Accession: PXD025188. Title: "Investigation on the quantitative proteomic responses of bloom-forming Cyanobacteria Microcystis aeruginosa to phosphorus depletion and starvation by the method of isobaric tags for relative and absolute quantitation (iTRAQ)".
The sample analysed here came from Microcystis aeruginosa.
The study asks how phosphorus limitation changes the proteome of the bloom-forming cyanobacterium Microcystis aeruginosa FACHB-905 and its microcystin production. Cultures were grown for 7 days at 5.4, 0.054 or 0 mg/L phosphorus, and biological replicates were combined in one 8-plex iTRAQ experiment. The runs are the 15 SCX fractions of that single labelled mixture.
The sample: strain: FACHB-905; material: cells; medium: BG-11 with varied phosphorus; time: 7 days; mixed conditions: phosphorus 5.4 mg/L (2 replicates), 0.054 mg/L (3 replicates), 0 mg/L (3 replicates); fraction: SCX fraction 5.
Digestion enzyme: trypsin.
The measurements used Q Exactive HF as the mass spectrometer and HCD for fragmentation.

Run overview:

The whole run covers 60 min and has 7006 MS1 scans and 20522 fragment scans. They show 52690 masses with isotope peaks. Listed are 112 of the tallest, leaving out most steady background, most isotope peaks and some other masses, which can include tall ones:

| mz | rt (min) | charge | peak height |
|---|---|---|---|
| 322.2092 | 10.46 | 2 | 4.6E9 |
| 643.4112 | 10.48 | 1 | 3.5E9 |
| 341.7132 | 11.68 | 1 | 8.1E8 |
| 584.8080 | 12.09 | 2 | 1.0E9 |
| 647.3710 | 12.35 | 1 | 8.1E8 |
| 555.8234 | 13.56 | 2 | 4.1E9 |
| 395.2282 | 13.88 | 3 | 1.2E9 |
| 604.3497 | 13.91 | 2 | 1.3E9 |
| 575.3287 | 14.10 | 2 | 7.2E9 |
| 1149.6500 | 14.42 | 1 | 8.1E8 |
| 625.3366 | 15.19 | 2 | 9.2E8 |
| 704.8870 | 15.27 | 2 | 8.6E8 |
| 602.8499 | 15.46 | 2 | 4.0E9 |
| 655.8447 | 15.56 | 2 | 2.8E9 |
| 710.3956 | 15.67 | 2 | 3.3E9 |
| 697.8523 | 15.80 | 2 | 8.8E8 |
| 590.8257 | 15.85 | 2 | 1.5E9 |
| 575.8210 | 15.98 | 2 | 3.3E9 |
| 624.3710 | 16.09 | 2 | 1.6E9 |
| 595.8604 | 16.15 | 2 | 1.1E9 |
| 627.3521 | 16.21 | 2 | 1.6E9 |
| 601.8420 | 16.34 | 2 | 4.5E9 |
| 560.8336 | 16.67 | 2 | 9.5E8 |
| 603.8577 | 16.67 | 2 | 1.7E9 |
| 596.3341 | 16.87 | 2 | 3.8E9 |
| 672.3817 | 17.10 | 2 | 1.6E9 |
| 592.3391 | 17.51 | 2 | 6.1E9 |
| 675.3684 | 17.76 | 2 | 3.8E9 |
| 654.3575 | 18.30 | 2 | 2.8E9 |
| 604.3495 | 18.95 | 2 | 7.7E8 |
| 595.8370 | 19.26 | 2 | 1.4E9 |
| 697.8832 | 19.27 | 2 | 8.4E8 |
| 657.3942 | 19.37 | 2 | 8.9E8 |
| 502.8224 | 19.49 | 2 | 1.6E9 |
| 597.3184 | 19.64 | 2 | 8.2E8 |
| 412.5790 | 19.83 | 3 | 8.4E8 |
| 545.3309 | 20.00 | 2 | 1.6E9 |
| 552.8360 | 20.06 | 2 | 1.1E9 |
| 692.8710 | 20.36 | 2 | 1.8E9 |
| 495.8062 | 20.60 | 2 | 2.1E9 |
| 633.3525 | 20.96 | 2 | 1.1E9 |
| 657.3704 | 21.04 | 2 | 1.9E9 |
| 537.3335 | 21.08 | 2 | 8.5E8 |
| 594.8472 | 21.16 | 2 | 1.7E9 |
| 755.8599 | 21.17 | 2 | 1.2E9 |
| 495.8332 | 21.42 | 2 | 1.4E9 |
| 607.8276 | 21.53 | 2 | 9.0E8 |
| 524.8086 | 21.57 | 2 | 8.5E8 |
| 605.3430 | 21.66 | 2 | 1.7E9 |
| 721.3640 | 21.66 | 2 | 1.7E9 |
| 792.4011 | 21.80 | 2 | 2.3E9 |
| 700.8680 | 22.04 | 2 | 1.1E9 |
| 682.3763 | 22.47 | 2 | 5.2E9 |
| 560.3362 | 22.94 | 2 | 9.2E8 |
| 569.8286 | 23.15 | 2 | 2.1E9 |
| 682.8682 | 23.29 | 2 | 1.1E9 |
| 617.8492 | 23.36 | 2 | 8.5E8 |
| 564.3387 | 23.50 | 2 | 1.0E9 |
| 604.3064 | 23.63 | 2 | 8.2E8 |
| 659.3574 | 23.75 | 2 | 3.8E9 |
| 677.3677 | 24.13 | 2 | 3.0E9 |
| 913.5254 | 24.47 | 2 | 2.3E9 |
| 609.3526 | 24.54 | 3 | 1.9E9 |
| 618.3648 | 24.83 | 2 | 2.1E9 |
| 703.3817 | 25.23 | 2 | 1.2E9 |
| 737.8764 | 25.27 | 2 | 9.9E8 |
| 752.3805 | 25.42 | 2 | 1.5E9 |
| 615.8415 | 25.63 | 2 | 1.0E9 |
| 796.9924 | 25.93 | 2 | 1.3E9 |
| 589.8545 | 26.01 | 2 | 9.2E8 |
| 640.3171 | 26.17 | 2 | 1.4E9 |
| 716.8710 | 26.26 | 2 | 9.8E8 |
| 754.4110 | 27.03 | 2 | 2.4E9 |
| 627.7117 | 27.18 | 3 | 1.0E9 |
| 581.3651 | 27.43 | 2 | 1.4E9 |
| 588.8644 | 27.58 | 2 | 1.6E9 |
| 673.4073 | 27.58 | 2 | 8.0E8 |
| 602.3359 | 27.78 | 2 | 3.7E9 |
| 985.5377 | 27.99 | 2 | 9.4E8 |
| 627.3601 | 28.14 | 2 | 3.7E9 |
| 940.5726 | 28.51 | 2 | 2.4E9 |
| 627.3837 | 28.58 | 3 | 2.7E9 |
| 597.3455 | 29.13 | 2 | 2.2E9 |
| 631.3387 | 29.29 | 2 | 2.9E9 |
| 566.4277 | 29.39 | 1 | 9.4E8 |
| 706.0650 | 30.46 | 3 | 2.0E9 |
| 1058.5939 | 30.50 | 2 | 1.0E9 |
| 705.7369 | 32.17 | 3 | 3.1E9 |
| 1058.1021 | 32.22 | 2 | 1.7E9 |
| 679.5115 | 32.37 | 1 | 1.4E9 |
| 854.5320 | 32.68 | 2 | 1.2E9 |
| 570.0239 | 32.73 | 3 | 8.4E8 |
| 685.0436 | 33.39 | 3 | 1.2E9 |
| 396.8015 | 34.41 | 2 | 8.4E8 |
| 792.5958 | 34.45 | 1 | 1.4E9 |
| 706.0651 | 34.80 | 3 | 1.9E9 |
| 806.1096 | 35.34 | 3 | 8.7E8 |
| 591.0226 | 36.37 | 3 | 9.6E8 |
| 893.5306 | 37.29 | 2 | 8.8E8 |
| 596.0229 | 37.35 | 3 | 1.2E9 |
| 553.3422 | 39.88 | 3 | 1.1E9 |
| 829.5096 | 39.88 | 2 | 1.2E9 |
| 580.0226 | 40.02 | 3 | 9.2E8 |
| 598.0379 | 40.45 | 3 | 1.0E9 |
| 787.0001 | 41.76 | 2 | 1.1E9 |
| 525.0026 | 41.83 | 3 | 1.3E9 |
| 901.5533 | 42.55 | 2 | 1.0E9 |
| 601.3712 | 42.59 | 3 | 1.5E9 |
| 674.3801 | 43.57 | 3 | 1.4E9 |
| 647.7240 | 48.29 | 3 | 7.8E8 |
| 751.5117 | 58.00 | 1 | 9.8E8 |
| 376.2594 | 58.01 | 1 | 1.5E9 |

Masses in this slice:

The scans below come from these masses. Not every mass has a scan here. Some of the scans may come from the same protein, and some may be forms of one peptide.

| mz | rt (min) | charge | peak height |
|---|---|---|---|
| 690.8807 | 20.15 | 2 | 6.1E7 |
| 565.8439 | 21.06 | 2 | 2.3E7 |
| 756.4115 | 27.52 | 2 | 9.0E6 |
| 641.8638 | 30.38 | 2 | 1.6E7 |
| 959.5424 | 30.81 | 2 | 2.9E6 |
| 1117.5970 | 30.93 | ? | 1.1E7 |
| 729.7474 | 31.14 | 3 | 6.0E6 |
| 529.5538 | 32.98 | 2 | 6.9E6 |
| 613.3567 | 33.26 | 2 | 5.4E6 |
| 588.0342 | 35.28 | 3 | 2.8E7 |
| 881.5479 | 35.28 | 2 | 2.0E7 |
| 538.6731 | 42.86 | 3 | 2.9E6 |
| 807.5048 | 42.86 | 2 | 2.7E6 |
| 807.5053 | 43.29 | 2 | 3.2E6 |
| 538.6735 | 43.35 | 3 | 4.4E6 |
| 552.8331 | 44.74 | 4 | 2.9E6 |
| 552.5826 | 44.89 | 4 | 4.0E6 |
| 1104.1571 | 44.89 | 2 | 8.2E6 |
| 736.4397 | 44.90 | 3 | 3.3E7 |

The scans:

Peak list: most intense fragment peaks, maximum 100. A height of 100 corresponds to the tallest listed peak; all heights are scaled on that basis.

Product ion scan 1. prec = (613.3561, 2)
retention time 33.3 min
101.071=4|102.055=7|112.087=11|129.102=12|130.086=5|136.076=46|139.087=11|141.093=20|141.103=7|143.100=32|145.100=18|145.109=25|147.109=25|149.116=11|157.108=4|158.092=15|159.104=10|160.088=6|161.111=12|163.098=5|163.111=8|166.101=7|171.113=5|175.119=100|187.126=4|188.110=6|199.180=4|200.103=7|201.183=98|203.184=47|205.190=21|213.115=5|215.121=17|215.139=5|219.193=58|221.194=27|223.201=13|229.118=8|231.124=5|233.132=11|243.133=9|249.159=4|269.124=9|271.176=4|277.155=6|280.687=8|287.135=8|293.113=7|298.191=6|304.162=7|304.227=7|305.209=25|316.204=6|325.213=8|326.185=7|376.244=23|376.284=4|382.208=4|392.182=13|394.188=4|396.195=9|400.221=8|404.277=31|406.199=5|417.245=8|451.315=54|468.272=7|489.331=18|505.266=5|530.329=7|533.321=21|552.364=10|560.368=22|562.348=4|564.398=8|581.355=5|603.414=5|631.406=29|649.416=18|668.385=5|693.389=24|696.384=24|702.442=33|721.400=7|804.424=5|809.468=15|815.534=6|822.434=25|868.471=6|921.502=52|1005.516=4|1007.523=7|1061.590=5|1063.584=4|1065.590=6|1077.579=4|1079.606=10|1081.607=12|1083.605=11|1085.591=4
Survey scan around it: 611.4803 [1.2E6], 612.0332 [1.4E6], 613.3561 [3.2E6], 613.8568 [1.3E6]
Assigned peaks: 102.055: imm E, 112.087: imm R-NH3, 136.076: imm Y, 157.108: y1-H2O, 158.092: y1-NH3, 175.119: y1, 287.135: y2-NH3, 304.162: y2, 376.284: a1, 400.221: y3-NH3, 404.277: b1, 406.199: EYL internal, 417.245: y3, 530.329: y4, 533.321: b2, 668.385: a3, 693.389: y5, 696.384: b3, 804.424: y6-H2O, 809.468: b4, 822.434: y6
Sequence: (itraq8)-VEYLLER (0.99)

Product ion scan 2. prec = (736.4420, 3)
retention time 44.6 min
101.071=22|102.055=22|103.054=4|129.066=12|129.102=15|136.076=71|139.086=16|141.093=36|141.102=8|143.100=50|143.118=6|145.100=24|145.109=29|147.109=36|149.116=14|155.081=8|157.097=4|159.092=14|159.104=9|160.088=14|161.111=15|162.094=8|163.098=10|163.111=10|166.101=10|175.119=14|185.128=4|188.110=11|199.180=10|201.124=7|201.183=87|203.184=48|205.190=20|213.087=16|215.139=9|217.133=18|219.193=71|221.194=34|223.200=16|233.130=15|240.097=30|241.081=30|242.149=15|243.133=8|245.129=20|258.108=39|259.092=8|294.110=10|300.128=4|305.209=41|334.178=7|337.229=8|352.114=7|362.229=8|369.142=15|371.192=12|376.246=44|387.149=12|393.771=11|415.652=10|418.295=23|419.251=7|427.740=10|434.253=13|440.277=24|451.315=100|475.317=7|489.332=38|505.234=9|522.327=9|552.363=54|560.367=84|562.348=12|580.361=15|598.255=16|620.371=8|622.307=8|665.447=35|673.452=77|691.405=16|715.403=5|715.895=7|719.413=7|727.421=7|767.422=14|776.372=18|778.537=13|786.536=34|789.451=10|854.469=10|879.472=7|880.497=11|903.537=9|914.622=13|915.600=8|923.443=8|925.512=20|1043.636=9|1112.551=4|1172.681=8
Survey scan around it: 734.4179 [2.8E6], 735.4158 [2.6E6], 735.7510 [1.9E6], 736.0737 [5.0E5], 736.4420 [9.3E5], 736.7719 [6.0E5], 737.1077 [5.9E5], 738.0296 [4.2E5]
Assigned peaks: 101.071: imm Q, 102.055: imm E, 305.209: intact tag, 369.142: QEE-H2O internal, 371.192: LQE internal, 376.246: b1, 387.149: QEE internal, 451.315: y1, 489.332: b2, 552.363: y2, 560.367: b3, 665.447: y3, 673.452: b4, 778.537: y4, 786.536: b5, 1043.636: b7, 1172.681: b8
Sequence: (itraq8)-ALAILQEEQEIITK(itraq8) (0.99)

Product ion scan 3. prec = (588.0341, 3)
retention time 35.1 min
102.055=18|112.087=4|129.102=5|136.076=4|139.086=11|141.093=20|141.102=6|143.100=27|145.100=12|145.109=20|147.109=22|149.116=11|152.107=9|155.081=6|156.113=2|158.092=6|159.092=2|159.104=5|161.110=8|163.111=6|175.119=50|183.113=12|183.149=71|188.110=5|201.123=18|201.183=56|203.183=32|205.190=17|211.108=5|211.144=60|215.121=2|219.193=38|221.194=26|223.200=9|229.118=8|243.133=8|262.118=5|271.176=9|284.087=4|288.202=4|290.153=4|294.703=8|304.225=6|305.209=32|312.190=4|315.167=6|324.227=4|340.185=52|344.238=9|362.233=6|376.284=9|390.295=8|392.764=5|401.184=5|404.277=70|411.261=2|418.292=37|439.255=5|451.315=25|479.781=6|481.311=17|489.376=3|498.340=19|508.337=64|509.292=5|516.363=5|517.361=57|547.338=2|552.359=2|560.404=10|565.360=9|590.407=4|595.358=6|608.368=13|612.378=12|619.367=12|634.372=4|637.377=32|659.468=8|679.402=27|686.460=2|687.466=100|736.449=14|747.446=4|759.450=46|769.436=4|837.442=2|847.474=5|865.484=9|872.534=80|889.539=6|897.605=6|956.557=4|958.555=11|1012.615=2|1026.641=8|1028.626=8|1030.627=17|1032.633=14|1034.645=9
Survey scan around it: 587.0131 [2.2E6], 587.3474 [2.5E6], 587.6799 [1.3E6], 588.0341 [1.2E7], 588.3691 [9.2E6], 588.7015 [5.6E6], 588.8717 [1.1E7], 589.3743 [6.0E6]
Assigned peaks: 102.055: imm E, 305.209: intact tag, 340.185: PLE internal, 376.284: a1, 404.277: b1, 439.255: VPLE internal, 451.315: y1, 508.337: y2, 517.361: b2, 560.404: a3, 619.367: y3-H2O, 637.377: y3, 659.468: a4, 687.466: b4, 736.449: y4, 847.474: y5-H2O, 865.484: y5, 897.605: b6, 1026.641: b7
Sequence: (itraq8)-VLAVPLEVEGK(itraq8) (0.99)

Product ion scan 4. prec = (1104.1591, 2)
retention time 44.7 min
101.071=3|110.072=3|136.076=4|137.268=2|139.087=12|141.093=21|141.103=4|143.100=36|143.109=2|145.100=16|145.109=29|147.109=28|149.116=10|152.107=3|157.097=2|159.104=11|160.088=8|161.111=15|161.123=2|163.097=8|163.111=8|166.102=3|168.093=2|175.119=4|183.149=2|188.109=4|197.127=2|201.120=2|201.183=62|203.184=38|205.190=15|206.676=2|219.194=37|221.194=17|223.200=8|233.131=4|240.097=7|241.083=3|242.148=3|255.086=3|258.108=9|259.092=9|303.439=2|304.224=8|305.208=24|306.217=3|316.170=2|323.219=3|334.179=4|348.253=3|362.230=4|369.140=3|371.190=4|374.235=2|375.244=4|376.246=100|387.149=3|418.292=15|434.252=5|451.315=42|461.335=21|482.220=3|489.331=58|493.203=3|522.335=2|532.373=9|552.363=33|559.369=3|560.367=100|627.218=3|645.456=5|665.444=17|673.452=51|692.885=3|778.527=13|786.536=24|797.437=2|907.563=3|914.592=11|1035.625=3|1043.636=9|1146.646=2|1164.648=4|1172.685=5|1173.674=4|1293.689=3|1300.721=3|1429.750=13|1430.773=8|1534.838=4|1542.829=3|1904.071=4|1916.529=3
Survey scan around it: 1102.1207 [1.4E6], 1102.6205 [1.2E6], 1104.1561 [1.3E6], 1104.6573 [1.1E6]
Same neutral mass as scan 2, at another charge and at about the same time. The peaks in common include that scan's b4, b5, b7, b8, y1, y2, y3 and y4.
Assigned peaks: 101.071: imm Q, 240.097: QE-H2O internal, 241.083: EE-H2O internal, 242.148: LQ internal, 258.108: QE internal, 259.092: EE internal, 305.208: intact tag, 348.253: a1, 369.140: QEE-H2O internal, 371.190: LQE internal, 376.246: b1, 387.149: QEE internal, 451.315: y1, 461.335: a2, 489.331: b2, 532.373: a3, 552.363: y2, 560.367: b3, 645.456: a4, 665.444: y3, 673.452: b4, 778.527: y4, 786.536: b5, 907.563: y5, 914.592: b6, 1035.625: y6, 1043.636: b7, 1146.646: y7-H2O, 1172.685: b8, 1300.721: b9, 1429.750: b10, 1534.838: y10
Sequence: (itraq8)-ALAILQEEQEIITK(itraq8) (0.99)

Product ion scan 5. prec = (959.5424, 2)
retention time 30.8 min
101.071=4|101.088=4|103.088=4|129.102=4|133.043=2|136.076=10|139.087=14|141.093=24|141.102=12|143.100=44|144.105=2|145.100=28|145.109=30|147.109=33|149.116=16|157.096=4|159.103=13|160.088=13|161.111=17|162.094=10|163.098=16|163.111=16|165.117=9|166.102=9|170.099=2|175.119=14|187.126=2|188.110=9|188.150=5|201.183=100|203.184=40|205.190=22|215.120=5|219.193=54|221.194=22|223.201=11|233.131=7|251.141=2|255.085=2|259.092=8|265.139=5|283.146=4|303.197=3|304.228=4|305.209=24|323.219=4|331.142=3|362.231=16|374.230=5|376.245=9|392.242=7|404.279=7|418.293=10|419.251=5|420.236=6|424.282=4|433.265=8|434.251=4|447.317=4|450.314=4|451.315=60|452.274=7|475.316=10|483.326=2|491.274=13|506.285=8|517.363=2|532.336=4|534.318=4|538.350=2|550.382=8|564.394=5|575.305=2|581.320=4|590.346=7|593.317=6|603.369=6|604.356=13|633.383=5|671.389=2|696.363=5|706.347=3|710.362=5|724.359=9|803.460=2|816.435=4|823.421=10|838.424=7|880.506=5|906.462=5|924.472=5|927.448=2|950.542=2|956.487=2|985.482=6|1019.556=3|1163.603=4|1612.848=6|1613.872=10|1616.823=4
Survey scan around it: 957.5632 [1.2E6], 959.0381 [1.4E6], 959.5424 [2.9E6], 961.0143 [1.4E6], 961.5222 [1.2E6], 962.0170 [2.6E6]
Assigned peaks: 133.043: imm C(cam), 305.209: intact tag, 392.242: b1, 451.315: y1, 506.285: b2, 550.382: y2, 575.305: b3-H2O, 593.317: b3, 696.363: a4, 706.347: b4-H2O, 724.359: b4, 823.421: b5, 880.506: y5, 906.462: b6-H2O, 924.472: b6, 1019.556: b7-H2O
Sequence: (itraq8)-SNSMVTLGC(cam)LVK(itraq8) isolated at M+1 (0.90)

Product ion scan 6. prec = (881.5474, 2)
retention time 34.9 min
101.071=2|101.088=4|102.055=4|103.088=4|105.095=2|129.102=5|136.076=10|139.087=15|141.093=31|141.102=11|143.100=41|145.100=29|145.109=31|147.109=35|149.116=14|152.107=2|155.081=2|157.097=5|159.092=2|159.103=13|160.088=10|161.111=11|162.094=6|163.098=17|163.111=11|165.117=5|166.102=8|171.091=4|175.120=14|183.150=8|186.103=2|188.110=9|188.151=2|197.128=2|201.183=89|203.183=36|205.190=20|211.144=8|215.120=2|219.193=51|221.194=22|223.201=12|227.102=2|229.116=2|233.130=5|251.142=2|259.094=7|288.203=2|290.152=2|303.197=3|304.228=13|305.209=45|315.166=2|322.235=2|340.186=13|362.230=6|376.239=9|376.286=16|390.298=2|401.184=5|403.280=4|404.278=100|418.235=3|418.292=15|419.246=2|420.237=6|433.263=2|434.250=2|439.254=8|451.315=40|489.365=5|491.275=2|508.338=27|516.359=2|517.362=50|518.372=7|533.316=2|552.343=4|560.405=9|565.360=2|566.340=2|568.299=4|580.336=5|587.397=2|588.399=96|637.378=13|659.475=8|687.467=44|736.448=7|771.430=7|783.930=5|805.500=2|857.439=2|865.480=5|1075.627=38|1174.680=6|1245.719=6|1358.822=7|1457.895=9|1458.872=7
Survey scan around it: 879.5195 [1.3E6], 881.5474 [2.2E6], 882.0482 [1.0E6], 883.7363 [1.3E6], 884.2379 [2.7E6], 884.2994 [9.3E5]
The same neutral mass as scan 3, in a different charge state and at about the same time. Shared peaks include scan 3's b1, b2, b4, y1, y2, y3, y4 and y5.
Assigned peaks: 102.055: imm E, 305.209: intact tag, 340.186: PLE internal, 376.286: a1, 404.278: b1, 439.254: VPLE internal, 451.315: y1, 489.365: a2, 508.338: y2, 517.362: b2, 560.405: a3, 588.399: b3, 637.378: y3, 659.475: a4, 687.467: b4, 736.448: y4, 865.480: y5, 1075.627: y7, 1174.680: y8, 1245.719: y9, 1358.822: y10
Sequence: (itraq8)-VLAVPLEVEGK(itraq8) (0.99)

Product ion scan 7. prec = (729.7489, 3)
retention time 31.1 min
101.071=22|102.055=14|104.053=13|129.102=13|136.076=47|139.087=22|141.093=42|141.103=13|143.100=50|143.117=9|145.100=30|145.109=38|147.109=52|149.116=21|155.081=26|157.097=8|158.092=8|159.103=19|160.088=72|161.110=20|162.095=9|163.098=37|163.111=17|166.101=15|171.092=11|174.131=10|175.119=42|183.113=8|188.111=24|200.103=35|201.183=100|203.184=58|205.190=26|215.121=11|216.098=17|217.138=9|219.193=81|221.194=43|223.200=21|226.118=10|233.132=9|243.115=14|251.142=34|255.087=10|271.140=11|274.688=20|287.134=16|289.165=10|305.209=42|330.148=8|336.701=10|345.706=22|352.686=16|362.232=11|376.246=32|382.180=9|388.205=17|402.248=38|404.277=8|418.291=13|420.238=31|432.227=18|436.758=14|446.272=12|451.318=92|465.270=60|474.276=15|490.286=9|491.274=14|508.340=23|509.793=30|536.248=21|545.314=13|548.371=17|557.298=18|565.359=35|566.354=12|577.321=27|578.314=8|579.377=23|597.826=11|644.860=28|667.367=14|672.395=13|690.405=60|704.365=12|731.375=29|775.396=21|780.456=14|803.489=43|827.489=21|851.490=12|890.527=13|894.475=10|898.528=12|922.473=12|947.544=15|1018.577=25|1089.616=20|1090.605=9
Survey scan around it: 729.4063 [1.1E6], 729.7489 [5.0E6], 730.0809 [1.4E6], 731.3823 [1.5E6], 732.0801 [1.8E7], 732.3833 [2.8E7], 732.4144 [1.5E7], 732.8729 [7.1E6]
Assigned peaks: 101.071: imm Q, 104.053: imm M, 451.318: y1, 508.340: y2, 579.377: y3, 667.367: b3, 780.456: b4, 851.490: b5
Sequence: (itraq8)-SQFLATGQGGIMIAGK(itraq8) (0.90)

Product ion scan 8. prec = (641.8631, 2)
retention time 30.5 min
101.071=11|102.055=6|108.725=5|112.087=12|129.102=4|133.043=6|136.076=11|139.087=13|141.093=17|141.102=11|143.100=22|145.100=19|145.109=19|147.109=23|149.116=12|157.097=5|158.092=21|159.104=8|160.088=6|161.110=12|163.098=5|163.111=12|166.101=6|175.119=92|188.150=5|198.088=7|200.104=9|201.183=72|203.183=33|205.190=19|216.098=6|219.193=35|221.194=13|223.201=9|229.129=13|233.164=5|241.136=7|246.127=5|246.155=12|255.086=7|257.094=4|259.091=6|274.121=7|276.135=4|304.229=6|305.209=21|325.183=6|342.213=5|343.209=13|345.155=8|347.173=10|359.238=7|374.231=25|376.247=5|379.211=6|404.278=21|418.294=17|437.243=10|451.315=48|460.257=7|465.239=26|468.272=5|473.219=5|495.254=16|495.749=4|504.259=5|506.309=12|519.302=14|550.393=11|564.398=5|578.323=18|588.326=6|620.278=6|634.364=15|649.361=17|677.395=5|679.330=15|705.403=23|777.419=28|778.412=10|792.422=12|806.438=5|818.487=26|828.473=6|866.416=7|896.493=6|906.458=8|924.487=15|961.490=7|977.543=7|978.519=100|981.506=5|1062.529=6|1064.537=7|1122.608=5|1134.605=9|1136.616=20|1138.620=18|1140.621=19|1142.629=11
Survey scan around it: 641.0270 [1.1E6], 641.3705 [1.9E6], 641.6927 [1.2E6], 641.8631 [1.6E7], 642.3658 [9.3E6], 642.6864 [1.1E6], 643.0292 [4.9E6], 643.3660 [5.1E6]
Assigned peaks: 101.071: imm Q, 112.087: imm R-NH3, 133.043: imm C(cam), 158.092: y1-NH3, 175.119: y1, 229.129: y2-NH3, 246.155: y2, 305.209: intact tag, 342.213: y3-NH3, 347.173: AQF internal, 359.238: y3, 437.243: a1, 465.239: b1, 506.309: y4, 578.323: b2, 634.364: y5, 649.361: b3, 705.403: y6, 777.419: b4, 818.487: y7, 896.493: a5, 924.487: b5
Sequence: (itraq8)-C(cam)LAQFIAR (0.99)

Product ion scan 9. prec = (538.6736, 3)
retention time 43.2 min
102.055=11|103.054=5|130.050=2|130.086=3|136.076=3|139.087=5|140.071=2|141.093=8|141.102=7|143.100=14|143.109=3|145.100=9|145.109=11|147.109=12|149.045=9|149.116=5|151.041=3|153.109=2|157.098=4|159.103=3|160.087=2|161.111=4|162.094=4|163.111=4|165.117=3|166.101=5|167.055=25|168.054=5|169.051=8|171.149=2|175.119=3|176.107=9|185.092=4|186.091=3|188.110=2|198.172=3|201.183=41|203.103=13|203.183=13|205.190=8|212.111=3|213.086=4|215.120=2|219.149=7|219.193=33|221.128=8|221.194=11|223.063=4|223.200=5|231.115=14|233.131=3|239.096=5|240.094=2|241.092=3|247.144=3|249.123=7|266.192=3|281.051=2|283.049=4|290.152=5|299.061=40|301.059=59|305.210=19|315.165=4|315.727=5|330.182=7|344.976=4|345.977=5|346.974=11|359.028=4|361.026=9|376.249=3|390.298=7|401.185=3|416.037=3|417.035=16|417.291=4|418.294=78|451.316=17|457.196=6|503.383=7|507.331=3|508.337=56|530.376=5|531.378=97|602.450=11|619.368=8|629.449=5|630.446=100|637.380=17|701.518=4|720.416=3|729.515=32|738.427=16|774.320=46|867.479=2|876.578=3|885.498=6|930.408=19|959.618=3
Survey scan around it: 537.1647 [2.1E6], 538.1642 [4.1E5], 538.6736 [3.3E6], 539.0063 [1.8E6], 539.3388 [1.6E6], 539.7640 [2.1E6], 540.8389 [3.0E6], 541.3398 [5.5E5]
Assigned peaks: 102.055: imm E, 219.149: VF-CO internal, 221.128: FT-CO internal, 247.144: VF internal, 249.123: FT internal, 305.210: intact tag, 390.298: a1, 418.294: b1, 451.316: y1, 503.383: a2, 508.337: y2, 531.378: b2, 602.450: a3, 619.368: y3-H2O, 630.446: b3, 637.380: y3, 701.518: a4, 720.416: y4-H2O, 729.515: b4, 738.427: y4, 867.479: y5-H2O, 876.578: b5, 885.498: y5, 959.618: b6-H2O
Sequence: (itraq8)-LLVVFTEGK(itraq8) (0.99)

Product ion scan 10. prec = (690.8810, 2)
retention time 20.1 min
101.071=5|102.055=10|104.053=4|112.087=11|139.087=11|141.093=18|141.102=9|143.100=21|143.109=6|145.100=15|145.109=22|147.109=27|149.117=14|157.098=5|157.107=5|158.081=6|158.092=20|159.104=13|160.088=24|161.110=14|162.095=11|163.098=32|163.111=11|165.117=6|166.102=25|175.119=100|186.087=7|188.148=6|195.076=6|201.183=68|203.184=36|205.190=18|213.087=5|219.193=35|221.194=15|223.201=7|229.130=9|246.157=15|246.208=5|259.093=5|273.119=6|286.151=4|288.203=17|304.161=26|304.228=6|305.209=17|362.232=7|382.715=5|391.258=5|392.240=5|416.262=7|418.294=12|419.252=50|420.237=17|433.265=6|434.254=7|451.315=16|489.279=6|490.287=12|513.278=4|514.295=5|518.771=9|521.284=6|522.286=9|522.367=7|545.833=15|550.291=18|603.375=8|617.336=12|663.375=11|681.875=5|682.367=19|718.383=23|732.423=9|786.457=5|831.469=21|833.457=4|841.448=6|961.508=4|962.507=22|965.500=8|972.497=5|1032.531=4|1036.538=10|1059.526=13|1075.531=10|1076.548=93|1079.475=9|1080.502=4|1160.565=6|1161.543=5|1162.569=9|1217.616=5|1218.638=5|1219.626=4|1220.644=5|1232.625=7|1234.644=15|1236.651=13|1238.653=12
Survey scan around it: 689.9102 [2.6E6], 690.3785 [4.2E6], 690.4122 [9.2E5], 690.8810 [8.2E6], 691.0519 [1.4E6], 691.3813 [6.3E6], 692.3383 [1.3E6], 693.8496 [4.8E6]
Assigned peaks: 104.053: imm M, 112.087: imm R-NH3, 157.107: y1-H2O, 158.092: y1-NH3, 175.119: y1, 229.130: y2-NH3, 246.157: y2, 273.119: SNA internal, 391.258: a1, 416.262: y4, 419.252: b1, 513.278: y5-NH3, 550.291: b2, 617.336: y6, 663.375: b3, 681.875: precursor-H2O²⁺, 682.367: precursor-NH3²⁺, 718.383: y7, 831.469: y8, 833.457: b5-H2O, 962.507: y9, 965.500: b6, 1036.538: b7
Sequence: (itraq8)-NMLTSNAVAR (0.99)

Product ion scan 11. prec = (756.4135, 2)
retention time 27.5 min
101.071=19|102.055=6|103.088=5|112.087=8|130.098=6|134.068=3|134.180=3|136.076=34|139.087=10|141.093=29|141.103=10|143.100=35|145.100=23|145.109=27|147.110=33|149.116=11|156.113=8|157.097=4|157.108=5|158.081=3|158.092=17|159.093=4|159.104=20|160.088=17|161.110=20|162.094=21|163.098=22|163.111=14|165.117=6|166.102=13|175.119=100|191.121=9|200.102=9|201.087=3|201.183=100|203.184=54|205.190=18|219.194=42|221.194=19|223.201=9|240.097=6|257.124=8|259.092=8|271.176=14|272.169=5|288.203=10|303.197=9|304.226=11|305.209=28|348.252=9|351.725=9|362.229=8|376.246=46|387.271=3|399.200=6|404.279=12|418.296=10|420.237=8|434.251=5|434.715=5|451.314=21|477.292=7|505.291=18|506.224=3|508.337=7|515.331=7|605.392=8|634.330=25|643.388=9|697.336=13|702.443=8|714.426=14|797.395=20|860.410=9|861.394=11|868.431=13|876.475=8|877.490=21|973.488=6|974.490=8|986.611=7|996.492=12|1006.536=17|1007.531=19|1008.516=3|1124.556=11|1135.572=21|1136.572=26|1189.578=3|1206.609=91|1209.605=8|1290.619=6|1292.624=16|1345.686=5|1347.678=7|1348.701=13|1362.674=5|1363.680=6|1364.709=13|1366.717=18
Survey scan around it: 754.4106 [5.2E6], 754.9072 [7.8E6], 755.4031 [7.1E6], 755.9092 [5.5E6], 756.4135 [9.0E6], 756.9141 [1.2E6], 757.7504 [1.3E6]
Assigned peaks: 101.071: imm Q, 102.055: imm E, 112.087: imm R-NH3, 136.076: imm Y, 157.108: y1-H2O, 158.092: y1-NH3, 175.119: y1, 271.176: y2-NH3, 288.203: y2, 348.252: a1, 376.246: b1, 387.271: y3, 477.292: a2, 505.291: b2, 515.331: y4, 634.330: b3, 643.388: y5, 714.426: y6, 797.395: b4, 868.431: b5, 877.490: y7, 996.492: b6, 1006.536: y8, 1007.531: y8 M+1, 1124.556: b7, 1135.572: y9, 1136.572: y9 M+1, 1206.609: b8-NH3
Sequence: (itraq8)-AEEYAQQVLR isolated at M+1 (0.99)

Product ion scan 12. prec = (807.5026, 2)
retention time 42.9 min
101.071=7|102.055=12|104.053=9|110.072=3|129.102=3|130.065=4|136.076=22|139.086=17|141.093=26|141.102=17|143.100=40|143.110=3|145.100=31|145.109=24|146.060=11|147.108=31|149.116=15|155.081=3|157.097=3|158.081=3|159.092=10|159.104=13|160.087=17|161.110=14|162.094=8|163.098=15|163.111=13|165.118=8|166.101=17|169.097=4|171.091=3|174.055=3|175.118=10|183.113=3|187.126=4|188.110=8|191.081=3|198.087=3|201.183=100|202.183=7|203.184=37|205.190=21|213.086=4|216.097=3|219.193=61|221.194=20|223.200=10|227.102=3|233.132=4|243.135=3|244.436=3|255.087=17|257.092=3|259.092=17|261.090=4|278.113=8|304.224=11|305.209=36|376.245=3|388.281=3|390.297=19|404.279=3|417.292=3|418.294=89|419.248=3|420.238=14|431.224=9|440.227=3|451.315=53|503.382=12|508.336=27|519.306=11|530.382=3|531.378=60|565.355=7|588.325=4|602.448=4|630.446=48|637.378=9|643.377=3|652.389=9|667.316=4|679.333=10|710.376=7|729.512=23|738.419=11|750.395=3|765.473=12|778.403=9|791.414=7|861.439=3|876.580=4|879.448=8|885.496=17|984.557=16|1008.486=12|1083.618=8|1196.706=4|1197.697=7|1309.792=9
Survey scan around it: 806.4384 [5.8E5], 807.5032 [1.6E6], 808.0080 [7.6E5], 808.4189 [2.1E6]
The same neutral mass as scan 9, at another charge and at about the same time. Recurring here: scan 9's b3, b4, b5, y1, y2, y3, y4 and y5.
Assigned peaks: 102.055: imm E, 305.209: intact tag, 390.297: a1, 418.294: b1, 451.315: y1, 503.382: a2, 508.336: y2, 531.378: b2, 602.448: a3, 630.446: b3, 637.378: y3, 729.512: b4, 738.419: y4, 876.580: b5, 885.496: y5, 984.557: y6, 1083.618: y7, 1196.706: y8
Sequence: (itraq8)-LLVVFTEGK(itraq8) (0.99)

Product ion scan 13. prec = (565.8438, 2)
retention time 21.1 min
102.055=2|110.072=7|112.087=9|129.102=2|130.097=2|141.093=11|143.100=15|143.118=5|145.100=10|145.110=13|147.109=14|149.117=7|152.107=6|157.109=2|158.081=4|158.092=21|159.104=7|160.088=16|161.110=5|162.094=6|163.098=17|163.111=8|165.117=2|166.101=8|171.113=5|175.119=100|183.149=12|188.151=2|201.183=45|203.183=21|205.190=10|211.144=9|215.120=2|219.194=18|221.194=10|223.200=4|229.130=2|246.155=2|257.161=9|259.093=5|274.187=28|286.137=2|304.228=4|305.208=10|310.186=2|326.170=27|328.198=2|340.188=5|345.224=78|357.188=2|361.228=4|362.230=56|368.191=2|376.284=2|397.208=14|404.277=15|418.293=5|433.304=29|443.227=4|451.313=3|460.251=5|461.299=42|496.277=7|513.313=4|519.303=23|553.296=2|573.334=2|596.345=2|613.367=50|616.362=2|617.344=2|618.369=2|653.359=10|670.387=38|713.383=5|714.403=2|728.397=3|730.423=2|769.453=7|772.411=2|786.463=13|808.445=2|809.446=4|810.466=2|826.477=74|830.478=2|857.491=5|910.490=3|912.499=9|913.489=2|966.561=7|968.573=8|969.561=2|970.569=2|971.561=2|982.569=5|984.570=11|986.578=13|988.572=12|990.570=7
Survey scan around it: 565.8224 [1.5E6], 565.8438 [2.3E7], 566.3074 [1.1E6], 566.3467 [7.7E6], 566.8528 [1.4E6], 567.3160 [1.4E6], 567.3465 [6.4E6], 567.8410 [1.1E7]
Assigned peaks: 112.087: imm R-NH3, 157.109: y1-H2O, 158.092: y1-NH3, 175.119: y1, 257.161: y2-NH3, 274.187: y2, 286.137: DAV internal, 326.170: PLD internal, 328.198: y3-NH3, 345.224: y3, 362.230: b1, 397.208: PLDA internal, 433.304: a2, 443.227: y4-NH3, 460.251: y4, 461.299: b2, 496.277: PLDAV internal, 573.334: y5, 653.359: y6-NH3, 670.387: y6, 769.453: y7, 786.463: b5, 857.491: b6
Sequence: (itraq8)-GVPLDAVR (0.99)

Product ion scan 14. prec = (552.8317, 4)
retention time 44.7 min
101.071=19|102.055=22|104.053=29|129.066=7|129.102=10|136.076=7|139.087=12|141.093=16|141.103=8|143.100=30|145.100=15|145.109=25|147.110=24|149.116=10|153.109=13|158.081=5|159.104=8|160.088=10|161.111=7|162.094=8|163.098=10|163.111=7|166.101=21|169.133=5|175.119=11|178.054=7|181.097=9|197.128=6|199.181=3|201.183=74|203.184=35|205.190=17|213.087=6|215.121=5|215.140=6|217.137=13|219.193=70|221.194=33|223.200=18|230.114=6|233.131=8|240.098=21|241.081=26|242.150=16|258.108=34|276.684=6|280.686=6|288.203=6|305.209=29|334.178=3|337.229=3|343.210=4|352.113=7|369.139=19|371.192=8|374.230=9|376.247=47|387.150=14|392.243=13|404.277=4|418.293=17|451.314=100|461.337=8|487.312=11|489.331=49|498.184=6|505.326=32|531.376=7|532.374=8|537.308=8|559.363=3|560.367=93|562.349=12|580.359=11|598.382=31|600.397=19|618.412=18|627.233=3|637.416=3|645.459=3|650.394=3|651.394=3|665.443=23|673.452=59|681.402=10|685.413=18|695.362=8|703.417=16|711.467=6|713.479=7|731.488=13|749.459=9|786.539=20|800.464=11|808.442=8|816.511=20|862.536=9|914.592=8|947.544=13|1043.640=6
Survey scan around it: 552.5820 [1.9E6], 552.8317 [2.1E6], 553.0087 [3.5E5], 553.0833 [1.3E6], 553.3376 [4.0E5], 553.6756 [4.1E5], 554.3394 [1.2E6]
Assigned peaks: 101.071: imm Q, 102.055: imm E, 276.684: y2²⁺, 305.209: intact tag, 369.139: QEE-H2O internal, 371.192: LQE internal, 376.247: b1, 387.150: QEE internal, 451.314: y1, 461.337: a2, 489.331: b2, 532.374: a3, 560.367: b3, 645.459: a4, 665.443: y3, 673.452: b4, 786.539: b5, 914.592: b6, 1043.640: b7
Sequence: (itraq8)-ALAILQEEQEIITK(itraq8) isolated at M+1 (0.98)

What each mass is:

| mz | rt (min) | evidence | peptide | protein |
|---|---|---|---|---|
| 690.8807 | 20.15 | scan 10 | (itraq8)-NMLTSNAVAR | Beta-lactamase class A catalytic domain-containing protein (B0JQ70) |
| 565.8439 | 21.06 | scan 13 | (itraq8)-GVPLDAVR | DUF1611 domain-containing protein (B0JXG0) |
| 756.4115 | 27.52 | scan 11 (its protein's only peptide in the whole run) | (itraq8)-AEEYAQQVLR isolated at M+1 | ATP synthase F0 subunit B (B3DF87) (rests on one peptide) |
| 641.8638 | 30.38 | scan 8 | (itraq8)-C(cam)LAQFIAR | dapF |
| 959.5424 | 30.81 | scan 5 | (itraq8)-SNSMVTLGC(cam)LVK(itraq8) isolated at M+1 | - |
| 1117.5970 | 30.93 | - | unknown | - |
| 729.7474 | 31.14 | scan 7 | (itraq8)-SQFLATGQGGIMIAGK(itraq8) | DUF1611 domain-containing protein (B0JXG0) |
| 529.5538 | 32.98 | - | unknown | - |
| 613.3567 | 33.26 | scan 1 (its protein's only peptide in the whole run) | (itraq8)-VEYLLER | ABC-transporter ATP-binding protein (B0JUH0) (rests on one peptide) |
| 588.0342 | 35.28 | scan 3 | (itraq8)-VLAVPLEVEGK(itraq8) | dapF |
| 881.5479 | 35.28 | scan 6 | (itraq8)-VLAVPLEVEGK(itraq8) | dapF |
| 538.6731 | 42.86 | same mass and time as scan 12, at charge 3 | (itraq8)-LLVVFTEGK(itraq8) | Beta-lactamase class A catalytic domain-containing protein (B0JQ70) |
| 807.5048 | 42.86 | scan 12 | (itraq8)-LLVVFTEGK(itraq8) | Beta-lactamase class A catalytic domain-containing protein (B0JQ70) |
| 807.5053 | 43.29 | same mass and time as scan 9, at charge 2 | (itraq8)-LLVVFTEGK(itraq8) | Beta-lactamase class A catalytic domain-containing protein (B0JQ70) |
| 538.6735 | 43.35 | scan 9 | (itraq8)-LLVVFTEGK(itraq8) | Beta-lactamase class A catalytic domain-containing protein (B0JQ70) |
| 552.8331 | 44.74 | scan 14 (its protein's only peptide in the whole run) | (itraq8)-ALAILQEEQEIITK(itraq8) isolated at M+1 | ATP synthase F0 subunit B (B3DF87) (rests on one peptide) |
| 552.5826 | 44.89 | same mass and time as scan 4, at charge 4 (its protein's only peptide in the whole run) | (itraq8)-ALAILQEEQEIITK(itraq8) | ATP synthase F0 subunit B (B3DF87) (rests on one peptide) |
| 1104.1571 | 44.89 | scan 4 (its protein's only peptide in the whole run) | (itraq8)-ALAILQEEQEIITK(itraq8) | ATP synthase F0 subunit B (B3DF87) (rests on one peptide) |
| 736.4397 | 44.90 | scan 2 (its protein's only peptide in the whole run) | (itraq8)-ALAILQEEQEIITK(itraq8) | ATP synthase F0 subunit B (B3DF87) (rests on one peptide) |

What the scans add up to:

- Scans 2, 4, 11 and 14: 2 peptides of ATP synthase F0 subunit B (MAE_06805, B3DF87). These scans cover residues 78-101 of its 219 residues.
- Scans 3, 6 and 8: 2 peptides of Diaminopimelate epimerase (dapF, B0JJ58). These scans cover residues 81-88 and 143-153 of its 281 residues.
- Scans 7 and 13: 2 peptides of DUF1611 domain-containing protein (MAE_19650, B0JXG0). These scans cover residues 182-205 of its 347 residues.
- Scans 9, 10 and 12: 2 peptides of Beta-lactamase class A catalytic domain-containing protein (MAE_07070, B0JQ70). These scans cover residues 191-200 and 281-289 of its 313 residues.